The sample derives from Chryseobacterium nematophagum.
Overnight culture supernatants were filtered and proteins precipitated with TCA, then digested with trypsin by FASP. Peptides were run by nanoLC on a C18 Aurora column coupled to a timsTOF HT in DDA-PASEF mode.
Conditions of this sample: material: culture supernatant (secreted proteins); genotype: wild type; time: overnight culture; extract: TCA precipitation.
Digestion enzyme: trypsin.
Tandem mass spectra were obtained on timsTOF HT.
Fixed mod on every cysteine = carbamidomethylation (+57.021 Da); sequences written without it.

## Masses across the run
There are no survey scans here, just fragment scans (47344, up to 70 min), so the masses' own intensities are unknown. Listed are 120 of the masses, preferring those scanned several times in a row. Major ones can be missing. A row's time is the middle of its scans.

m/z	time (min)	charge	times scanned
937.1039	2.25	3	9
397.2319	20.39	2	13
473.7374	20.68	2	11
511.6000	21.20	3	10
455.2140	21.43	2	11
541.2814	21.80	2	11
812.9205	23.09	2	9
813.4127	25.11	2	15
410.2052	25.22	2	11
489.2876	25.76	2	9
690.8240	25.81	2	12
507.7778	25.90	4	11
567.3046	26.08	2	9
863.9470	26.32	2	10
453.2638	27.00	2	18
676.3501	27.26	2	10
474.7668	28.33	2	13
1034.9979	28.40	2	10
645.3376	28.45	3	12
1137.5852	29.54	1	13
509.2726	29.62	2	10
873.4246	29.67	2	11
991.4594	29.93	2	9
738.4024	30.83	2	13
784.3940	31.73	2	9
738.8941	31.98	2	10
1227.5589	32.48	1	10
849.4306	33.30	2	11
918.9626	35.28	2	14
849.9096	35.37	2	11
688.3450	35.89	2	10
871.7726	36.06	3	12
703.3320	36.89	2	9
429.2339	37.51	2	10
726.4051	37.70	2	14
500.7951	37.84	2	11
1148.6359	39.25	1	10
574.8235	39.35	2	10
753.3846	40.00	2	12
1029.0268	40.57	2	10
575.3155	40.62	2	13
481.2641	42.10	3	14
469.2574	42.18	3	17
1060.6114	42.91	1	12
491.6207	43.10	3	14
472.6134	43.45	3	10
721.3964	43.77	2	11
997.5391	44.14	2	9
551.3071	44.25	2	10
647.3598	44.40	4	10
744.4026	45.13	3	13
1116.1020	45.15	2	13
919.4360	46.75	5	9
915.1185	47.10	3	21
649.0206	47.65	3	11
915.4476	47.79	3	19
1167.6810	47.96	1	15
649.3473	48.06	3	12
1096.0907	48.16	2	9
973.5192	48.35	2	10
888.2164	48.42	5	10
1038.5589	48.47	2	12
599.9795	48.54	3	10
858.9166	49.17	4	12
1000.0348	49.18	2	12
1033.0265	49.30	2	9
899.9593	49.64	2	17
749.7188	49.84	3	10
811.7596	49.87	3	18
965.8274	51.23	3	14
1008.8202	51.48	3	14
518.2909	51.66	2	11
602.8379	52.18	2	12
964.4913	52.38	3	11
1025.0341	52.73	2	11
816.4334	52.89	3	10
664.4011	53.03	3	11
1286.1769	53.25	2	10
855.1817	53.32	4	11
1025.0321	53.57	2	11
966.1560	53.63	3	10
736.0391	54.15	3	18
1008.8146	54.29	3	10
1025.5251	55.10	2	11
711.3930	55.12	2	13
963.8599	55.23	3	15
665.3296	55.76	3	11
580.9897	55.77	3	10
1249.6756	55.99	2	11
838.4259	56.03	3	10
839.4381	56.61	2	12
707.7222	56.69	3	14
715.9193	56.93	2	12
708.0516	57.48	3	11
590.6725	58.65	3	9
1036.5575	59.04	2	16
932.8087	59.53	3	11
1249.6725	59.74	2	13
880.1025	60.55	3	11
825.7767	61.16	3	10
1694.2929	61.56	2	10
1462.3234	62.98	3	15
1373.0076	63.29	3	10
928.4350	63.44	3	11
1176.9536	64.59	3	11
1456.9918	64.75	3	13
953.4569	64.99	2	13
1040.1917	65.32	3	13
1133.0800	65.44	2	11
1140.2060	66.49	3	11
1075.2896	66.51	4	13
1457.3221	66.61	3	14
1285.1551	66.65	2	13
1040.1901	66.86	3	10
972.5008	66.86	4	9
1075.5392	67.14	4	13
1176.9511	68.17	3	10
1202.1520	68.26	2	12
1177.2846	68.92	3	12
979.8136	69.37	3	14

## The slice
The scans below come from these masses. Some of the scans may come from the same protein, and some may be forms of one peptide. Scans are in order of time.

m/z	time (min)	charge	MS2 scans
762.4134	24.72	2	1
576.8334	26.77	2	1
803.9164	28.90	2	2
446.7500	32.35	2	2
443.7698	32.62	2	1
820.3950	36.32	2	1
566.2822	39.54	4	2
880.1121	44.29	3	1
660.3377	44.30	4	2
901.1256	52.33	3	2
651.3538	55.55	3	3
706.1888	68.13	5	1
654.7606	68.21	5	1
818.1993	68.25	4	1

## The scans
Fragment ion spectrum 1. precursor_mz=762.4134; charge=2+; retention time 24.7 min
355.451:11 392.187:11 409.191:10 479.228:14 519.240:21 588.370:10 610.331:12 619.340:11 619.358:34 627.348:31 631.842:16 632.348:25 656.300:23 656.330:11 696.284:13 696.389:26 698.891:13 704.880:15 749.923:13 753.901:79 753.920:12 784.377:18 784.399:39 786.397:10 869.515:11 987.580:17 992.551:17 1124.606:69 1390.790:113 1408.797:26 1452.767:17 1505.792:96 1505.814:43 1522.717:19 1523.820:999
Top hit: AGSALNLIKHQ(+0.98)EKN (0.50); AGSALNLIKHQEKN(+0.98) (0.45)
Explained peaks (first sequence): 519.240: y4, 610.331: b7-NH3, 619.340: y10++, 627.348: b7, 632.348: b12++, 656.300: y5, 696.389: b13++, 753.901: prec-NH3++, 784.399: y6, 987.580: b10-H2O, 992.551: y8-H2O, 1124.606: y9, 1452.767: y13, 1523.820: prec

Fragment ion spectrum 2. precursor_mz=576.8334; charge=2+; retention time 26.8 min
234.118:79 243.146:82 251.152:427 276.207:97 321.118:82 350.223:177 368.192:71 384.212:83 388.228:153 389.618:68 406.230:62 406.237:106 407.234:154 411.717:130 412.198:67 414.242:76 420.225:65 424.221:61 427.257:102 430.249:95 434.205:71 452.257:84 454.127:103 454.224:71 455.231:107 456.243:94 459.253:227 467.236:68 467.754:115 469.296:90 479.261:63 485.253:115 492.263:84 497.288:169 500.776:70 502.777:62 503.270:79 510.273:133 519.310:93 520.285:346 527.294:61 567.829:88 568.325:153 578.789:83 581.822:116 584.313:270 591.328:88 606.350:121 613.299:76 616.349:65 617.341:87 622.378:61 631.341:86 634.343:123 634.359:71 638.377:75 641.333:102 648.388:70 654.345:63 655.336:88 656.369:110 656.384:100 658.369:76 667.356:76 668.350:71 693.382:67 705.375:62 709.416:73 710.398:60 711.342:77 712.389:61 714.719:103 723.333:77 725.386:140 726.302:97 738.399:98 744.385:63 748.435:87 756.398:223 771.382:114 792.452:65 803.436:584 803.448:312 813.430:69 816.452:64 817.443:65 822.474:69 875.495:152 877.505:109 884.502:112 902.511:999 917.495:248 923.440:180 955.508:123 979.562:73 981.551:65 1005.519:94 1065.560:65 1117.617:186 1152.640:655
Top hit: LHVFHLSTAK (0.99)
Explained peaks: 251.152: b2, 350.223: b3, 406.230: y4, 459.253: b8-H2O++, 485.253: int. FHLS, 497.288: b4, 519.310: y5, 520.285: y9++, 567.829: prec-H2O++, 568.325: prec-NH3++, 606.350: a5, 634.343: b5, 656.369: y6, 803.436: y7, 816.452: b7-H2O, 884.502: y8-H2O, 902.511: y8, 917.495: b8-H2O

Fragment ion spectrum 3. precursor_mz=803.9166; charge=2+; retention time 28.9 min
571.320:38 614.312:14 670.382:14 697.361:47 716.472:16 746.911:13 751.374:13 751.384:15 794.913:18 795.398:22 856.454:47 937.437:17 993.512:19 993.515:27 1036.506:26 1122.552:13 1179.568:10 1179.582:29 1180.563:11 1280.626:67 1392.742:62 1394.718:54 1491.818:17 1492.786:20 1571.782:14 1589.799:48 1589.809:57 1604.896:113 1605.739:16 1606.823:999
Top hit: NVLTGEHGEVPAVQ(+0.98)R (0.95)
Explained peaks: 571.320: y5, 614.312: b6, 670.382: y6, 697.361: y13++, 751.374: b7, 794.913: prec-H2O++, 795.398: prec-NH3++, 856.454: y8, 937.437: b9, 993.512: y9, 1036.506: b10, 1122.552: y10, 1179.582: y11, 1280.626: y12, 1492.786: y14, 1606.823: prec

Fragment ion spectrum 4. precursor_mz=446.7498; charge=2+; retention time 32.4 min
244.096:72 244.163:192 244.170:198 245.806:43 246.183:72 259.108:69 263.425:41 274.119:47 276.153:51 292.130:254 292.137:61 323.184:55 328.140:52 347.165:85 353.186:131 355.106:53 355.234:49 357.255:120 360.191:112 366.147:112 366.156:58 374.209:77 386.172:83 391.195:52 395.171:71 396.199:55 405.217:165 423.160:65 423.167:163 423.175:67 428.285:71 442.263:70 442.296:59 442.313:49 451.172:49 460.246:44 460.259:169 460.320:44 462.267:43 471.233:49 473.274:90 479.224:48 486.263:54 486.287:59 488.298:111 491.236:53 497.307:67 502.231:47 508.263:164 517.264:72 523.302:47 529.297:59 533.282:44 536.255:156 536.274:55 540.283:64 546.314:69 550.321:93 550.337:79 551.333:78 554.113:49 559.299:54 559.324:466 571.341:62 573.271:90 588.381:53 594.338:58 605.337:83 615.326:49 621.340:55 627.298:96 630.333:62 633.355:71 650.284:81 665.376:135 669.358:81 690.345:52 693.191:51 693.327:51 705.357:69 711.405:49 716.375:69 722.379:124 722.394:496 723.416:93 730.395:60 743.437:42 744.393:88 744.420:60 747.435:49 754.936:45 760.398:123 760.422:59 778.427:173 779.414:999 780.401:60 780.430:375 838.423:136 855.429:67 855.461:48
Top hit: IGYAMIPK (0.99)
Explained peaks: 244.163: y2, 292.130: int. GYA, 353.186: y6-NH3++, 357.255: y3, 366.147: int. YAM, 405.217: b4, 488.298: y4, 508.263: a5, 536.255: b5, 559.324: y5, 705.357: y6-NH3, 722.394: y6, 779.414: y7

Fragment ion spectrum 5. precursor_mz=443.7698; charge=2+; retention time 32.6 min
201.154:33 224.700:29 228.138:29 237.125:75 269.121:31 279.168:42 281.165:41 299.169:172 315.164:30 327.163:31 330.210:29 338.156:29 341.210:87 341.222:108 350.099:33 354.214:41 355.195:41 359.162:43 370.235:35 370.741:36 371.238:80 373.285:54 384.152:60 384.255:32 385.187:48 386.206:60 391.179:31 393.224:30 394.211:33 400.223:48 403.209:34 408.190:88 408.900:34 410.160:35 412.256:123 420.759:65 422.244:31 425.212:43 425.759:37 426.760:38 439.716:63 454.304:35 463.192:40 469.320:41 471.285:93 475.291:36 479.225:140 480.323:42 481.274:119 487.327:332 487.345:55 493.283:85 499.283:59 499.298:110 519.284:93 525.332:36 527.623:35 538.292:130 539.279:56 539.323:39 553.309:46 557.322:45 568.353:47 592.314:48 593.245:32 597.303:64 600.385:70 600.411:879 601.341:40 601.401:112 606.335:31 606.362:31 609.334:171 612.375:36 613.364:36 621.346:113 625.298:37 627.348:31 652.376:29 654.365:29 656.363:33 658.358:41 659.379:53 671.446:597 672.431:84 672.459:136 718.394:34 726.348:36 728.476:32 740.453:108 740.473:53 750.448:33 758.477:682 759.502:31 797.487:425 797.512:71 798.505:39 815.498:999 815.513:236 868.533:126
Top hit: AGSALNLIK (0.99)
Explained peaks: 269.121: b4-H2O, 341.222: int. LNL, 370.741: y7-H2O++, 373.285: y3, 386.206: int. SALN, 400.223: b5, 412.256: int. ALNL, 454.304: int. LNLI, 487.327: y4, 600.411: y5, 609.334: b7-H2O, 627.348: b7, 671.446: y6, 740.473: y7-H2O, 758.477: y7, 797.487: y8-H2O, 815.498: y8

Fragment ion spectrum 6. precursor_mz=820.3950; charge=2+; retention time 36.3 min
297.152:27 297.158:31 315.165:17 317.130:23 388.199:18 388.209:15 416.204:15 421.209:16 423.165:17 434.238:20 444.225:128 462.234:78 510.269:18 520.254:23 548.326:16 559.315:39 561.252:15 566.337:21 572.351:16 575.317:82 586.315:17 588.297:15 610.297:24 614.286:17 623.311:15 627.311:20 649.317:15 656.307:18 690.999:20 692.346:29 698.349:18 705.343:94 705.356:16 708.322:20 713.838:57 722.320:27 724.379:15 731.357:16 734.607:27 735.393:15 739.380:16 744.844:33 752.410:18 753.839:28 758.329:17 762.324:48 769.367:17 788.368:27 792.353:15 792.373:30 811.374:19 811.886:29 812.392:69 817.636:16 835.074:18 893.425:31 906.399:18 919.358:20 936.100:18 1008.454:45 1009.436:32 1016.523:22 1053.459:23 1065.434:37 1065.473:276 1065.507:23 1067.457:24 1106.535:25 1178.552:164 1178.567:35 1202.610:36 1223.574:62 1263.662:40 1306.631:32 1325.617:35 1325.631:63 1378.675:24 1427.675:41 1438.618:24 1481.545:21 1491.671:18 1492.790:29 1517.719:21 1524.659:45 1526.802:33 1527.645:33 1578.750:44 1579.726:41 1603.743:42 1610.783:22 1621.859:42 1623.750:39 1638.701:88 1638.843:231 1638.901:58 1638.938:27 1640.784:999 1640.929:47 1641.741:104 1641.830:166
Top hit: NVTFIGDTSGDSDAIK (0.99)
Explained peaks: 297.158: b3-H2O, 315.165: b3, 434.238: a4, 444.225: b4-H2O, 462.234: b4, 575.317: b5, 705.343: y7, 713.838: y14++, 792.373: y8, 811.886: prec-NH3++, 893.425: y9, 1008.454: y10, 1065.473: y11, 1178.552: y12, 1325.617: y13

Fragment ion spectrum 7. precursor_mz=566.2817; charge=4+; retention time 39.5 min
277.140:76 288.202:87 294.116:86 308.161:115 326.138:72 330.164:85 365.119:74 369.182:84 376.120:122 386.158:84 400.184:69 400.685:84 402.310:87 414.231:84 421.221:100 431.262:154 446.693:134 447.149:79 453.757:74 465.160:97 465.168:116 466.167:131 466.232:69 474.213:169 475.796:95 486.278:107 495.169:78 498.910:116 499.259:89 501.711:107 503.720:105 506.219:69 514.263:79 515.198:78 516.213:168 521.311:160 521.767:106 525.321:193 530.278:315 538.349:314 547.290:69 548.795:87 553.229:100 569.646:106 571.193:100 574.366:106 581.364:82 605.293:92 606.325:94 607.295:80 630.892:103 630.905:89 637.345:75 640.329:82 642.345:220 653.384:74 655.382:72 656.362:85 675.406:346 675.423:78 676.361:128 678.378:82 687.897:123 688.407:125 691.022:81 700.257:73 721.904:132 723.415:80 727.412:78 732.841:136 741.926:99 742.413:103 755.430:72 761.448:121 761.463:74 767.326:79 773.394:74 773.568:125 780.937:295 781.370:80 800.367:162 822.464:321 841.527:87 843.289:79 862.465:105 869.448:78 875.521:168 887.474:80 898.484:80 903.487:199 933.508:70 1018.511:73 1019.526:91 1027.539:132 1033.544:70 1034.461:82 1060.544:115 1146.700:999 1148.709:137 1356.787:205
Top hit: YMDEYGEDIPVKFHHLIR (0.99)
Explained peaks: 288.202: y2, 376.120: int. MDE, 465.160: int. DEYG, 475.796: y7++, 521.311: y4-NH3, 525.321: y8++, 538.349: y4, 675.406: y5, 687.897: y11++, 780.937: y13++, 822.464: y6, 862.465: y14++, 1146.700: y9, 1356.787: y11-H2O

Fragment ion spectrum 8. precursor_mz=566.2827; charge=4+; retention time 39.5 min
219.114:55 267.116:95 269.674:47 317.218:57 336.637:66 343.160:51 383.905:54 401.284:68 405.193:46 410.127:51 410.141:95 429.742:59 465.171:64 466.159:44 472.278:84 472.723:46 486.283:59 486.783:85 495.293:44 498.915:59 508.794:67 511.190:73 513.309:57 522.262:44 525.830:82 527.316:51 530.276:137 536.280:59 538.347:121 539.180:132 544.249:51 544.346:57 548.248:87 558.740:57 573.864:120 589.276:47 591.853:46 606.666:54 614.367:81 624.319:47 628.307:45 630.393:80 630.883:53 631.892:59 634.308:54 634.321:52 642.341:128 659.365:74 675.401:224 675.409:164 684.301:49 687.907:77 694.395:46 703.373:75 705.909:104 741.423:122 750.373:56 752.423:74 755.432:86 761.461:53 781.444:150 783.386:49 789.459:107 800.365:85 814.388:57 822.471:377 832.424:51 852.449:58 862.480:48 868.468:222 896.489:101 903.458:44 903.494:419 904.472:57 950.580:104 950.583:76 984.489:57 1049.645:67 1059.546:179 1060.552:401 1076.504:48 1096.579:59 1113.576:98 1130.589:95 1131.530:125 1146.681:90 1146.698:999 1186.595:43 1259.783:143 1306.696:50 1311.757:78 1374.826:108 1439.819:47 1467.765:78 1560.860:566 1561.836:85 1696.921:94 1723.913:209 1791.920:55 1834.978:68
The same precursor as scan 7 and at about the same time. Shared peaks include scan 7's y4, y5, y6, y9, y11++ and y14++.
Top hit: YMDEYGEDIPVKFHHLIR (0.99)
Explained peaks: 267.116: a2, 269.674: y4++, 401.284: y3, 410.141: b3, 511.190: a4, 538.347: y4, 539.180: b4, 630.393: y10++, 675.401: y5, 687.907: y11++, 752.423: y12++, 822.471: y6, 862.480: y14++, 950.580: y7, 984.489: y16++, 1049.645: y8, 1146.698: y9, 1259.783: y10, 1374.826: y11, 1560.860: y13, 1723.913: y14, 1834.978: y15-H2O

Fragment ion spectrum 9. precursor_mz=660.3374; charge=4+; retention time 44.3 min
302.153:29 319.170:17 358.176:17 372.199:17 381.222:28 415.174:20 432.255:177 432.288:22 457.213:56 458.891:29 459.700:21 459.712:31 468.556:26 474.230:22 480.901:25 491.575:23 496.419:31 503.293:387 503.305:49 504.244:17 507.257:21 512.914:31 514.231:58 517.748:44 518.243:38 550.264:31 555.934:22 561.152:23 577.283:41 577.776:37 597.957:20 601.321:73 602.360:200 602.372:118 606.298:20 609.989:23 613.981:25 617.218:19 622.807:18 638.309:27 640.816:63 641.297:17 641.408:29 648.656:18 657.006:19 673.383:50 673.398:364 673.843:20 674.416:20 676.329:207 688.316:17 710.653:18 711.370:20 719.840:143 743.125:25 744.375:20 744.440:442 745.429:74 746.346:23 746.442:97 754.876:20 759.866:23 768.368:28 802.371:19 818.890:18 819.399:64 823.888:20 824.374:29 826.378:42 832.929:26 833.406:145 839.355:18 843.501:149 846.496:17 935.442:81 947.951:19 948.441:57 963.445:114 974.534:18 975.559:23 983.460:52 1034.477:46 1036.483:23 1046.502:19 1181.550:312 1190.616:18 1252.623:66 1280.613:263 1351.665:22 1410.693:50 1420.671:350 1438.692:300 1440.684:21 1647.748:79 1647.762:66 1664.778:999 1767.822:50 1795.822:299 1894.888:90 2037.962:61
Top hit: RADGNPNTHAFVASPEMVAAVAISGR (0.99)
Explained peaks: 302.153: int. MVA, 319.170: y3, 432.255: y4, 457.213: int. PEMV, 503.293: y5, 514.231: b5, 517.748: b10++, 602.360: y6, 640.816: b12++, 673.398: y7, 676.329: b13++, 719.840: b14++, 744.440: y8, 759.866: b15-NH3++, 768.368: b15++, 823.888: b16-H2O++, 824.374: b16-NH3++, 826.378: b8, 843.501: y9, 935.442: a9, 947.951: b18++, 963.445: b9, 974.534: y10, 983.460: b19++, 1034.477: b10, 1181.550: b11, 1252.623: a12, 1280.613: b12, 1351.665: b13, 1410.693: a14, 1420.671: b14-H2O, 1438.692: b14, 1647.748: b16-NH3, 1664.778: b16, 1767.822: a17, 1795.822: b17, 1894.888: b18

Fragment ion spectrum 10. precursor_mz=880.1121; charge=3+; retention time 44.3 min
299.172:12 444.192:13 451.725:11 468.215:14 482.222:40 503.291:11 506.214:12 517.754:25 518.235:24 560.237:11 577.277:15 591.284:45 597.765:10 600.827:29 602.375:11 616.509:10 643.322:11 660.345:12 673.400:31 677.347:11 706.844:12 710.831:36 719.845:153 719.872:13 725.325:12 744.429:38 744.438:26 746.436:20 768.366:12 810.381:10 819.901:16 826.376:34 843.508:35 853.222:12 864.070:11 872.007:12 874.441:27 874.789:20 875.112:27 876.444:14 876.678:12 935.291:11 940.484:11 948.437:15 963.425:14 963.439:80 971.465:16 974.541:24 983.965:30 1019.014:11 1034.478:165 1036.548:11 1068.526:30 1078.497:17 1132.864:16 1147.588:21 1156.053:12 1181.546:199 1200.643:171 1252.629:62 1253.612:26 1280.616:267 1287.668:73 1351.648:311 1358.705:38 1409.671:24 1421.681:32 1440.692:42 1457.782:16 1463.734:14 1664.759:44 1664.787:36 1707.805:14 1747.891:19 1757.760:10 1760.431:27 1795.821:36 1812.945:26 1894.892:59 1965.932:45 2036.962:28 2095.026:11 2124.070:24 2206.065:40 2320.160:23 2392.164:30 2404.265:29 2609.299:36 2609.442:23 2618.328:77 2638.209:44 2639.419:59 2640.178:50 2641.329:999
The same neutral mass as scan 9, at another charge and at about the same time. Recurring here: scan 9's b16, b17, b18, y5, y7, y8, y9 and y10.
Top hit: RADGNPNTHAFVASPEMVAAVAISGR (0.99)
Explained peaks: 482.222: b9++, 503.291: y5, 591.284: b11++, 600.827: y12++, 673.400: y7, 710.831: b14-H2O++, 719.845: b14++, 725.325: b7, 744.438: y8, 768.366: b15++, 826.376: b8, 843.508: y9, 874.441: prec-NH3+++, 963.439: b9, 974.541: y10, 1034.478: b10, 1068.526: b21++, 1181.546: b11, 1200.643: y12, 1280.616: b12, 1287.668: y13, 1351.648: b13, 1358.705: y14, 1421.681: b14-NH3, 1457.782: y15, 1664.787: b16, 1795.821: b17, 1812.945: y18, 1894.892: b18, 1965.932: b19, 2036.962: b20, 2320.160: b23

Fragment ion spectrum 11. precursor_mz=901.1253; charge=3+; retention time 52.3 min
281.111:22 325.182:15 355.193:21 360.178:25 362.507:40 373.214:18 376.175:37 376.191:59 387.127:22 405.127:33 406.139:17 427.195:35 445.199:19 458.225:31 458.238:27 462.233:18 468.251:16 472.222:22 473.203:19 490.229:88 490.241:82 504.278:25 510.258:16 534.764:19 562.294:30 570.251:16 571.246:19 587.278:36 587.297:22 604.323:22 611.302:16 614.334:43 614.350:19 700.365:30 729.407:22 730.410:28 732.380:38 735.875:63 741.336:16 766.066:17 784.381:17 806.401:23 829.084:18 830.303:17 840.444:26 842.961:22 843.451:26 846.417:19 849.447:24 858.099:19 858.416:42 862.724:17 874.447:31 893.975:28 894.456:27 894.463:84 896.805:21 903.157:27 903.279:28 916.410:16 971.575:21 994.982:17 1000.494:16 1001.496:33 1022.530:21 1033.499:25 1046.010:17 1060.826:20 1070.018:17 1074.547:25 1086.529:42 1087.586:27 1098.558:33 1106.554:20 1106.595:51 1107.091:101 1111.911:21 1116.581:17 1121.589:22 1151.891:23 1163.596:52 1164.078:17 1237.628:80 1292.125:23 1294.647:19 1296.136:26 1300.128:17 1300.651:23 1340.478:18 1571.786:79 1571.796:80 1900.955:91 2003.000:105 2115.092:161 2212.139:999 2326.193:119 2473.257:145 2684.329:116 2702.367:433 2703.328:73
Top hit: LDFNPITDTLTNEAGEQIKLDEPK (0.99)
Explained peaks: 355.193: y3-H2O, 373.214: y3, 376.191: b3, 458.225: int. LTNE, 462.233: a4, 472.222: b4-H2O, 473.203: b4-NH3, 490.229: b4, 570.251: b5-NH3, 587.278: b5, 614.334: y11++, 700.365: b6, 729.407: y6, 735.875: y13++, 784.381: b7-NH3, 1001.496: y18++, 1098.558: b20-H2O++, 1106.554: y20++, 1163.596: y21++, 1294.647: y23++, 1571.796: y14, 1900.955: y17, 2115.092: y19, 2212.139: y20, 2326.193: y21, 2473.257: y22

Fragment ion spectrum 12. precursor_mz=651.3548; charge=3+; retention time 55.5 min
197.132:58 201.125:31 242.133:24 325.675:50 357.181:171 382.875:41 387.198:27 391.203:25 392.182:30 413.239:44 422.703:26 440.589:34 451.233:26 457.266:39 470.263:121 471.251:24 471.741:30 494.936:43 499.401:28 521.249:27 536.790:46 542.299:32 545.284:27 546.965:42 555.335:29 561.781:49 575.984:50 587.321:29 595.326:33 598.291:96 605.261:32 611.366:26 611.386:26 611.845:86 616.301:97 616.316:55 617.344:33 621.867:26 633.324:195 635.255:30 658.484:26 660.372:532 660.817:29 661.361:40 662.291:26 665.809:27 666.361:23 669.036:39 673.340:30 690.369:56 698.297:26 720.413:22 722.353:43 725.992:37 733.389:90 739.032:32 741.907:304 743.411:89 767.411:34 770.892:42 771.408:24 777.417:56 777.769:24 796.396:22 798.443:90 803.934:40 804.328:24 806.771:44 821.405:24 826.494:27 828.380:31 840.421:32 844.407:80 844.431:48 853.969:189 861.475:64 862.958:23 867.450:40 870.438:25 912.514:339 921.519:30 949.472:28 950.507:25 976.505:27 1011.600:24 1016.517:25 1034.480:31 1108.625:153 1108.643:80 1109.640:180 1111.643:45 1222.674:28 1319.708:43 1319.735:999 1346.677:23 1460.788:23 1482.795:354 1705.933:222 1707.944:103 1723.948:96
Top hit: none found

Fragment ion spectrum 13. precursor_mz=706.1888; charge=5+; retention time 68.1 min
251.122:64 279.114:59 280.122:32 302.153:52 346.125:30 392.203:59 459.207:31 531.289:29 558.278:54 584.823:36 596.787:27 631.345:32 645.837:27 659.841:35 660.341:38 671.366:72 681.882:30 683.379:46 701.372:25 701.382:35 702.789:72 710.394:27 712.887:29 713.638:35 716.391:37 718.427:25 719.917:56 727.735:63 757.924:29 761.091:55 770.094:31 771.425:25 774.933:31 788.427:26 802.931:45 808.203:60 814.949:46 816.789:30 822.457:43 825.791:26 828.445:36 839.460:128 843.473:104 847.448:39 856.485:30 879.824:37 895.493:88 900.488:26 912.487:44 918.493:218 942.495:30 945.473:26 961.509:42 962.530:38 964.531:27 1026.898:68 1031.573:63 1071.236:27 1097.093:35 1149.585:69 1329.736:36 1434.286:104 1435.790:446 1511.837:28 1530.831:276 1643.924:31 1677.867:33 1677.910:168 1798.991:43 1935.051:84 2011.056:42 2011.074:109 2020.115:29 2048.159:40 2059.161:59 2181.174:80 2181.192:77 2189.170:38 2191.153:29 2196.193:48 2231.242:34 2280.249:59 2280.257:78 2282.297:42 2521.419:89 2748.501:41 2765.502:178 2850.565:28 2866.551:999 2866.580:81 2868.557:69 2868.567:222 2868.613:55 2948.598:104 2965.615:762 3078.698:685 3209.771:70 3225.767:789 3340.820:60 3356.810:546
Top hit: GLMFLVTEDLKVAVSTHHIPVAHIAENISKEK (0.99)
Explained peaks: 251.122: int. MF-CO, 279.114: int. MF, 302.153: b3, 346.125: int. TED, 392.203: int. LMF, 459.207: int. TEDL, 584.823: y10++, 701.382: y6-NH3, 702.789: prec-NH3^5, 727.735: y20+++, 774.933: y14++, 843.473: y15++, 847.448: y7, 900.488: y8-H2O, 912.487: b17-H2O++, 918.493: y8, 962.530: y17++, 1026.898: y28+++, 1031.573: y9, 1435.790: y13, 1530.831: y28-H2O++, 2011.074: y18, 2181.174: y20, 2189.170: b20, 2280.249: y21, 2521.419: y23, 2748.501: y25-NH3, 2765.502: y25, 2866.551: y26, 2948.598: y27-NH3, 2965.615: y27, 3078.698: y28, 3225.767: y29, 3356.810: y30

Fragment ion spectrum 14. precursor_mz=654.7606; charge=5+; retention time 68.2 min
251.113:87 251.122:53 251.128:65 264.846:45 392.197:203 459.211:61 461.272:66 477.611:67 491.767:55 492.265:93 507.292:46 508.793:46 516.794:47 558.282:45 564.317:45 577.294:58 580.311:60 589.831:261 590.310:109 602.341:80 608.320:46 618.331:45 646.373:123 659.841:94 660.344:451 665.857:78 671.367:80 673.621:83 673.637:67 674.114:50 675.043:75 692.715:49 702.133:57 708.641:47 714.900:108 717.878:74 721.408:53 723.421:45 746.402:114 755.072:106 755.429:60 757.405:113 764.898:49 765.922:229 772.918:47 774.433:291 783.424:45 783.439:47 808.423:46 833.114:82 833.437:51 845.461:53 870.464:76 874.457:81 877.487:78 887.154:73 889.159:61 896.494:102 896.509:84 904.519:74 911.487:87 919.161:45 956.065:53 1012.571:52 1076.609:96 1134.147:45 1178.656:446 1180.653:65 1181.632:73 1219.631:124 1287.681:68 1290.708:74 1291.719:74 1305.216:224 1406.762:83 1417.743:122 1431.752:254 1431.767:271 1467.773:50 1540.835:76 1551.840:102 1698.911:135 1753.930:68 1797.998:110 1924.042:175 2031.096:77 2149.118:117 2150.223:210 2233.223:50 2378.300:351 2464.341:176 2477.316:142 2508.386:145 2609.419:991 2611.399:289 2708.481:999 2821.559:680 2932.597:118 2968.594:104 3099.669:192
Compared with scan 13, this peptide measures about 257.14 Da lighter. Moved by the same mass, divided by the ion's charge: that scan's y7 to 590.310 (y5 here), y9 to 774.433 (y7 here), y13 to 1178.656 (y11 here), y14++ to 646.373 (y12++ here), y15++ to 714.900 (y13++ here).
Top hit: GLMFLVTEDLKVAVSTHHIPVAHIAENISK (0.99)
Explained peaks: 392.197: int. LMF, 461.272: y4, 491.767: y9++, 589.831: y11++, 590.310: y5, 618.331: y17+++, 646.373: y12++, 660.344: b18+++, 675.043: y19+++, 714.900: y13++, 755.429: y21+++, 757.405: y7-NH3, 774.433: y7, 783.424: y14++, 870.464: b24+++, 877.487: y16++, 911.487: y8, 1178.656: y11, 1181.632: y22-NH3++, 1291.719: y12, 1305.216: b24++, 1753.930: y16, 1924.042: y18, 2508.386: y23, 2609.419: b24, 2708.481: y25, 2821.559: y26, 2968.594: y27, 3099.669: y28

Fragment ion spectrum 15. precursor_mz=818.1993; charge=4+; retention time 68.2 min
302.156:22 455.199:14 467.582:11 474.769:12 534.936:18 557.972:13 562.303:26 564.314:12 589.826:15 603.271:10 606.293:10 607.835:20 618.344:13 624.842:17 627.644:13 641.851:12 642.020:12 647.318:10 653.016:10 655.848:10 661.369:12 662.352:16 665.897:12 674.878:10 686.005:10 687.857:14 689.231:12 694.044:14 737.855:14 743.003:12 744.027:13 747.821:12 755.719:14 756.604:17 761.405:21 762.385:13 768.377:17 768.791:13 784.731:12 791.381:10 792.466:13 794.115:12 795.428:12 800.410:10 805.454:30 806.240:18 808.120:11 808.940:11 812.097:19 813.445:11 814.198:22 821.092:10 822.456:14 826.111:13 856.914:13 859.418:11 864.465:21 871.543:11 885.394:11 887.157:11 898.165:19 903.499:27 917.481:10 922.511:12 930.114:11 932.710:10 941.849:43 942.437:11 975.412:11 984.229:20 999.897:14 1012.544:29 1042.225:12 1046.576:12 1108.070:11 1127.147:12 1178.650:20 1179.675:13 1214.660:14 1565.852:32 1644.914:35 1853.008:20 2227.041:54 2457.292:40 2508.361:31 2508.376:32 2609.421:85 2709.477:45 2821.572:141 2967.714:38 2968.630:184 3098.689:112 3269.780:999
Same neutral mass as scan 14, in a different charge state and at about the same time. The peaks in common include scan 14's b24, y11, y11++, y17+++, y23, y26 and y27.
Top hit: GLMFLVTEDLKVAVSTHHIPVAHIAENISK (0.90)
Explained peaks: 302.156: b3, 562.303: b5, 589.826: y11++, 618.344: y17+++, 642.020: y18+++, 661.369: b6, 903.499: y25+++, 1046.576: b19++, 1178.650: y11, 1565.852: y14, 1853.008: y17, 2508.361: y23, 2609.421: b24, 2821.572: y26, 2968.630: y27, 3269.780: prec

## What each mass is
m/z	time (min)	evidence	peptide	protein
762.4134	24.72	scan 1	AGSALNLIKHQ(+0.98)EKN (site uncertain)	Aconitate hydratase A (A0A3M7LEP3)
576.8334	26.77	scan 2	LHVFHLSTAK	Dihydroorotase (A0A3M7LFV7)
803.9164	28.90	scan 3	NVLTGEHGEVPAVQ(+0.98)R	Aconitate hydratase A (A0A3M7LEP3)
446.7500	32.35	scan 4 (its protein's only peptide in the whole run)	IGYAMIPK	Competence protein ComL (A0A3M7L835) (rests on one peptide)
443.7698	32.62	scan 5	AGSALNLIK	Aconitate hydratase A (A0A3M7LEP3)
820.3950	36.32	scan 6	NVTFIGDTSGDSDAIK	Multidrug transporter (A0A3M7LD96)
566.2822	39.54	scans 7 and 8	YMDEYGEDIPVKFHHLIR	Dihydroorotase (A0A3M7LFV7)
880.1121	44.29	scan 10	RADGNPNTHAFVASPEMVAAVAISGR	Aconitate hydratase A (A0A3M7LEP3)
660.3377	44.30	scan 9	RADGNPNTHAFVASPEMVAAVAISGR	Aconitate hydratase A (A0A3M7LEP3)
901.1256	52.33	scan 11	LDFNPITDTLTNEAGEQIKLDEPK	Aconitate hydratase A (A0A3M7LEP3)
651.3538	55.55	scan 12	unknown	-
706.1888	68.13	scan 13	GLMFLVTEDLKVAVSTHHIPVAHIAENISKEK	pdxA
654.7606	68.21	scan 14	GLMFLVTEDLKVAVSTHHIPVAHIAENISK	pdxA
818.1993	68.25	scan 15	GLMFLVTEDLKVAVSTHHIPVAHIAENISK	pdxA

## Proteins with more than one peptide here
- Scans 1, 3, 5, 9, 10 and 11: 5 peptides of Aconitate hydratase A (D1632_00970, A0A3M7LEP3). These scans cover residues 454-503, 609-623 and 743-756 of its 756 residues.
- Scans 2, 7 and 8: 2 peptides of Dihydroorotase (D1632_04450, A0A3M7LFV7). These scans cover residues 190-207 and 230-239 of its 445 residues.
- Scans 13, 14 and 15: 2 peptides of 4-hydroxythreonine-4-phosphate dehydrogenase PdxA (pdxA, A0A3M7TJ93). These scans cover residues 152-183 of its 363 residues.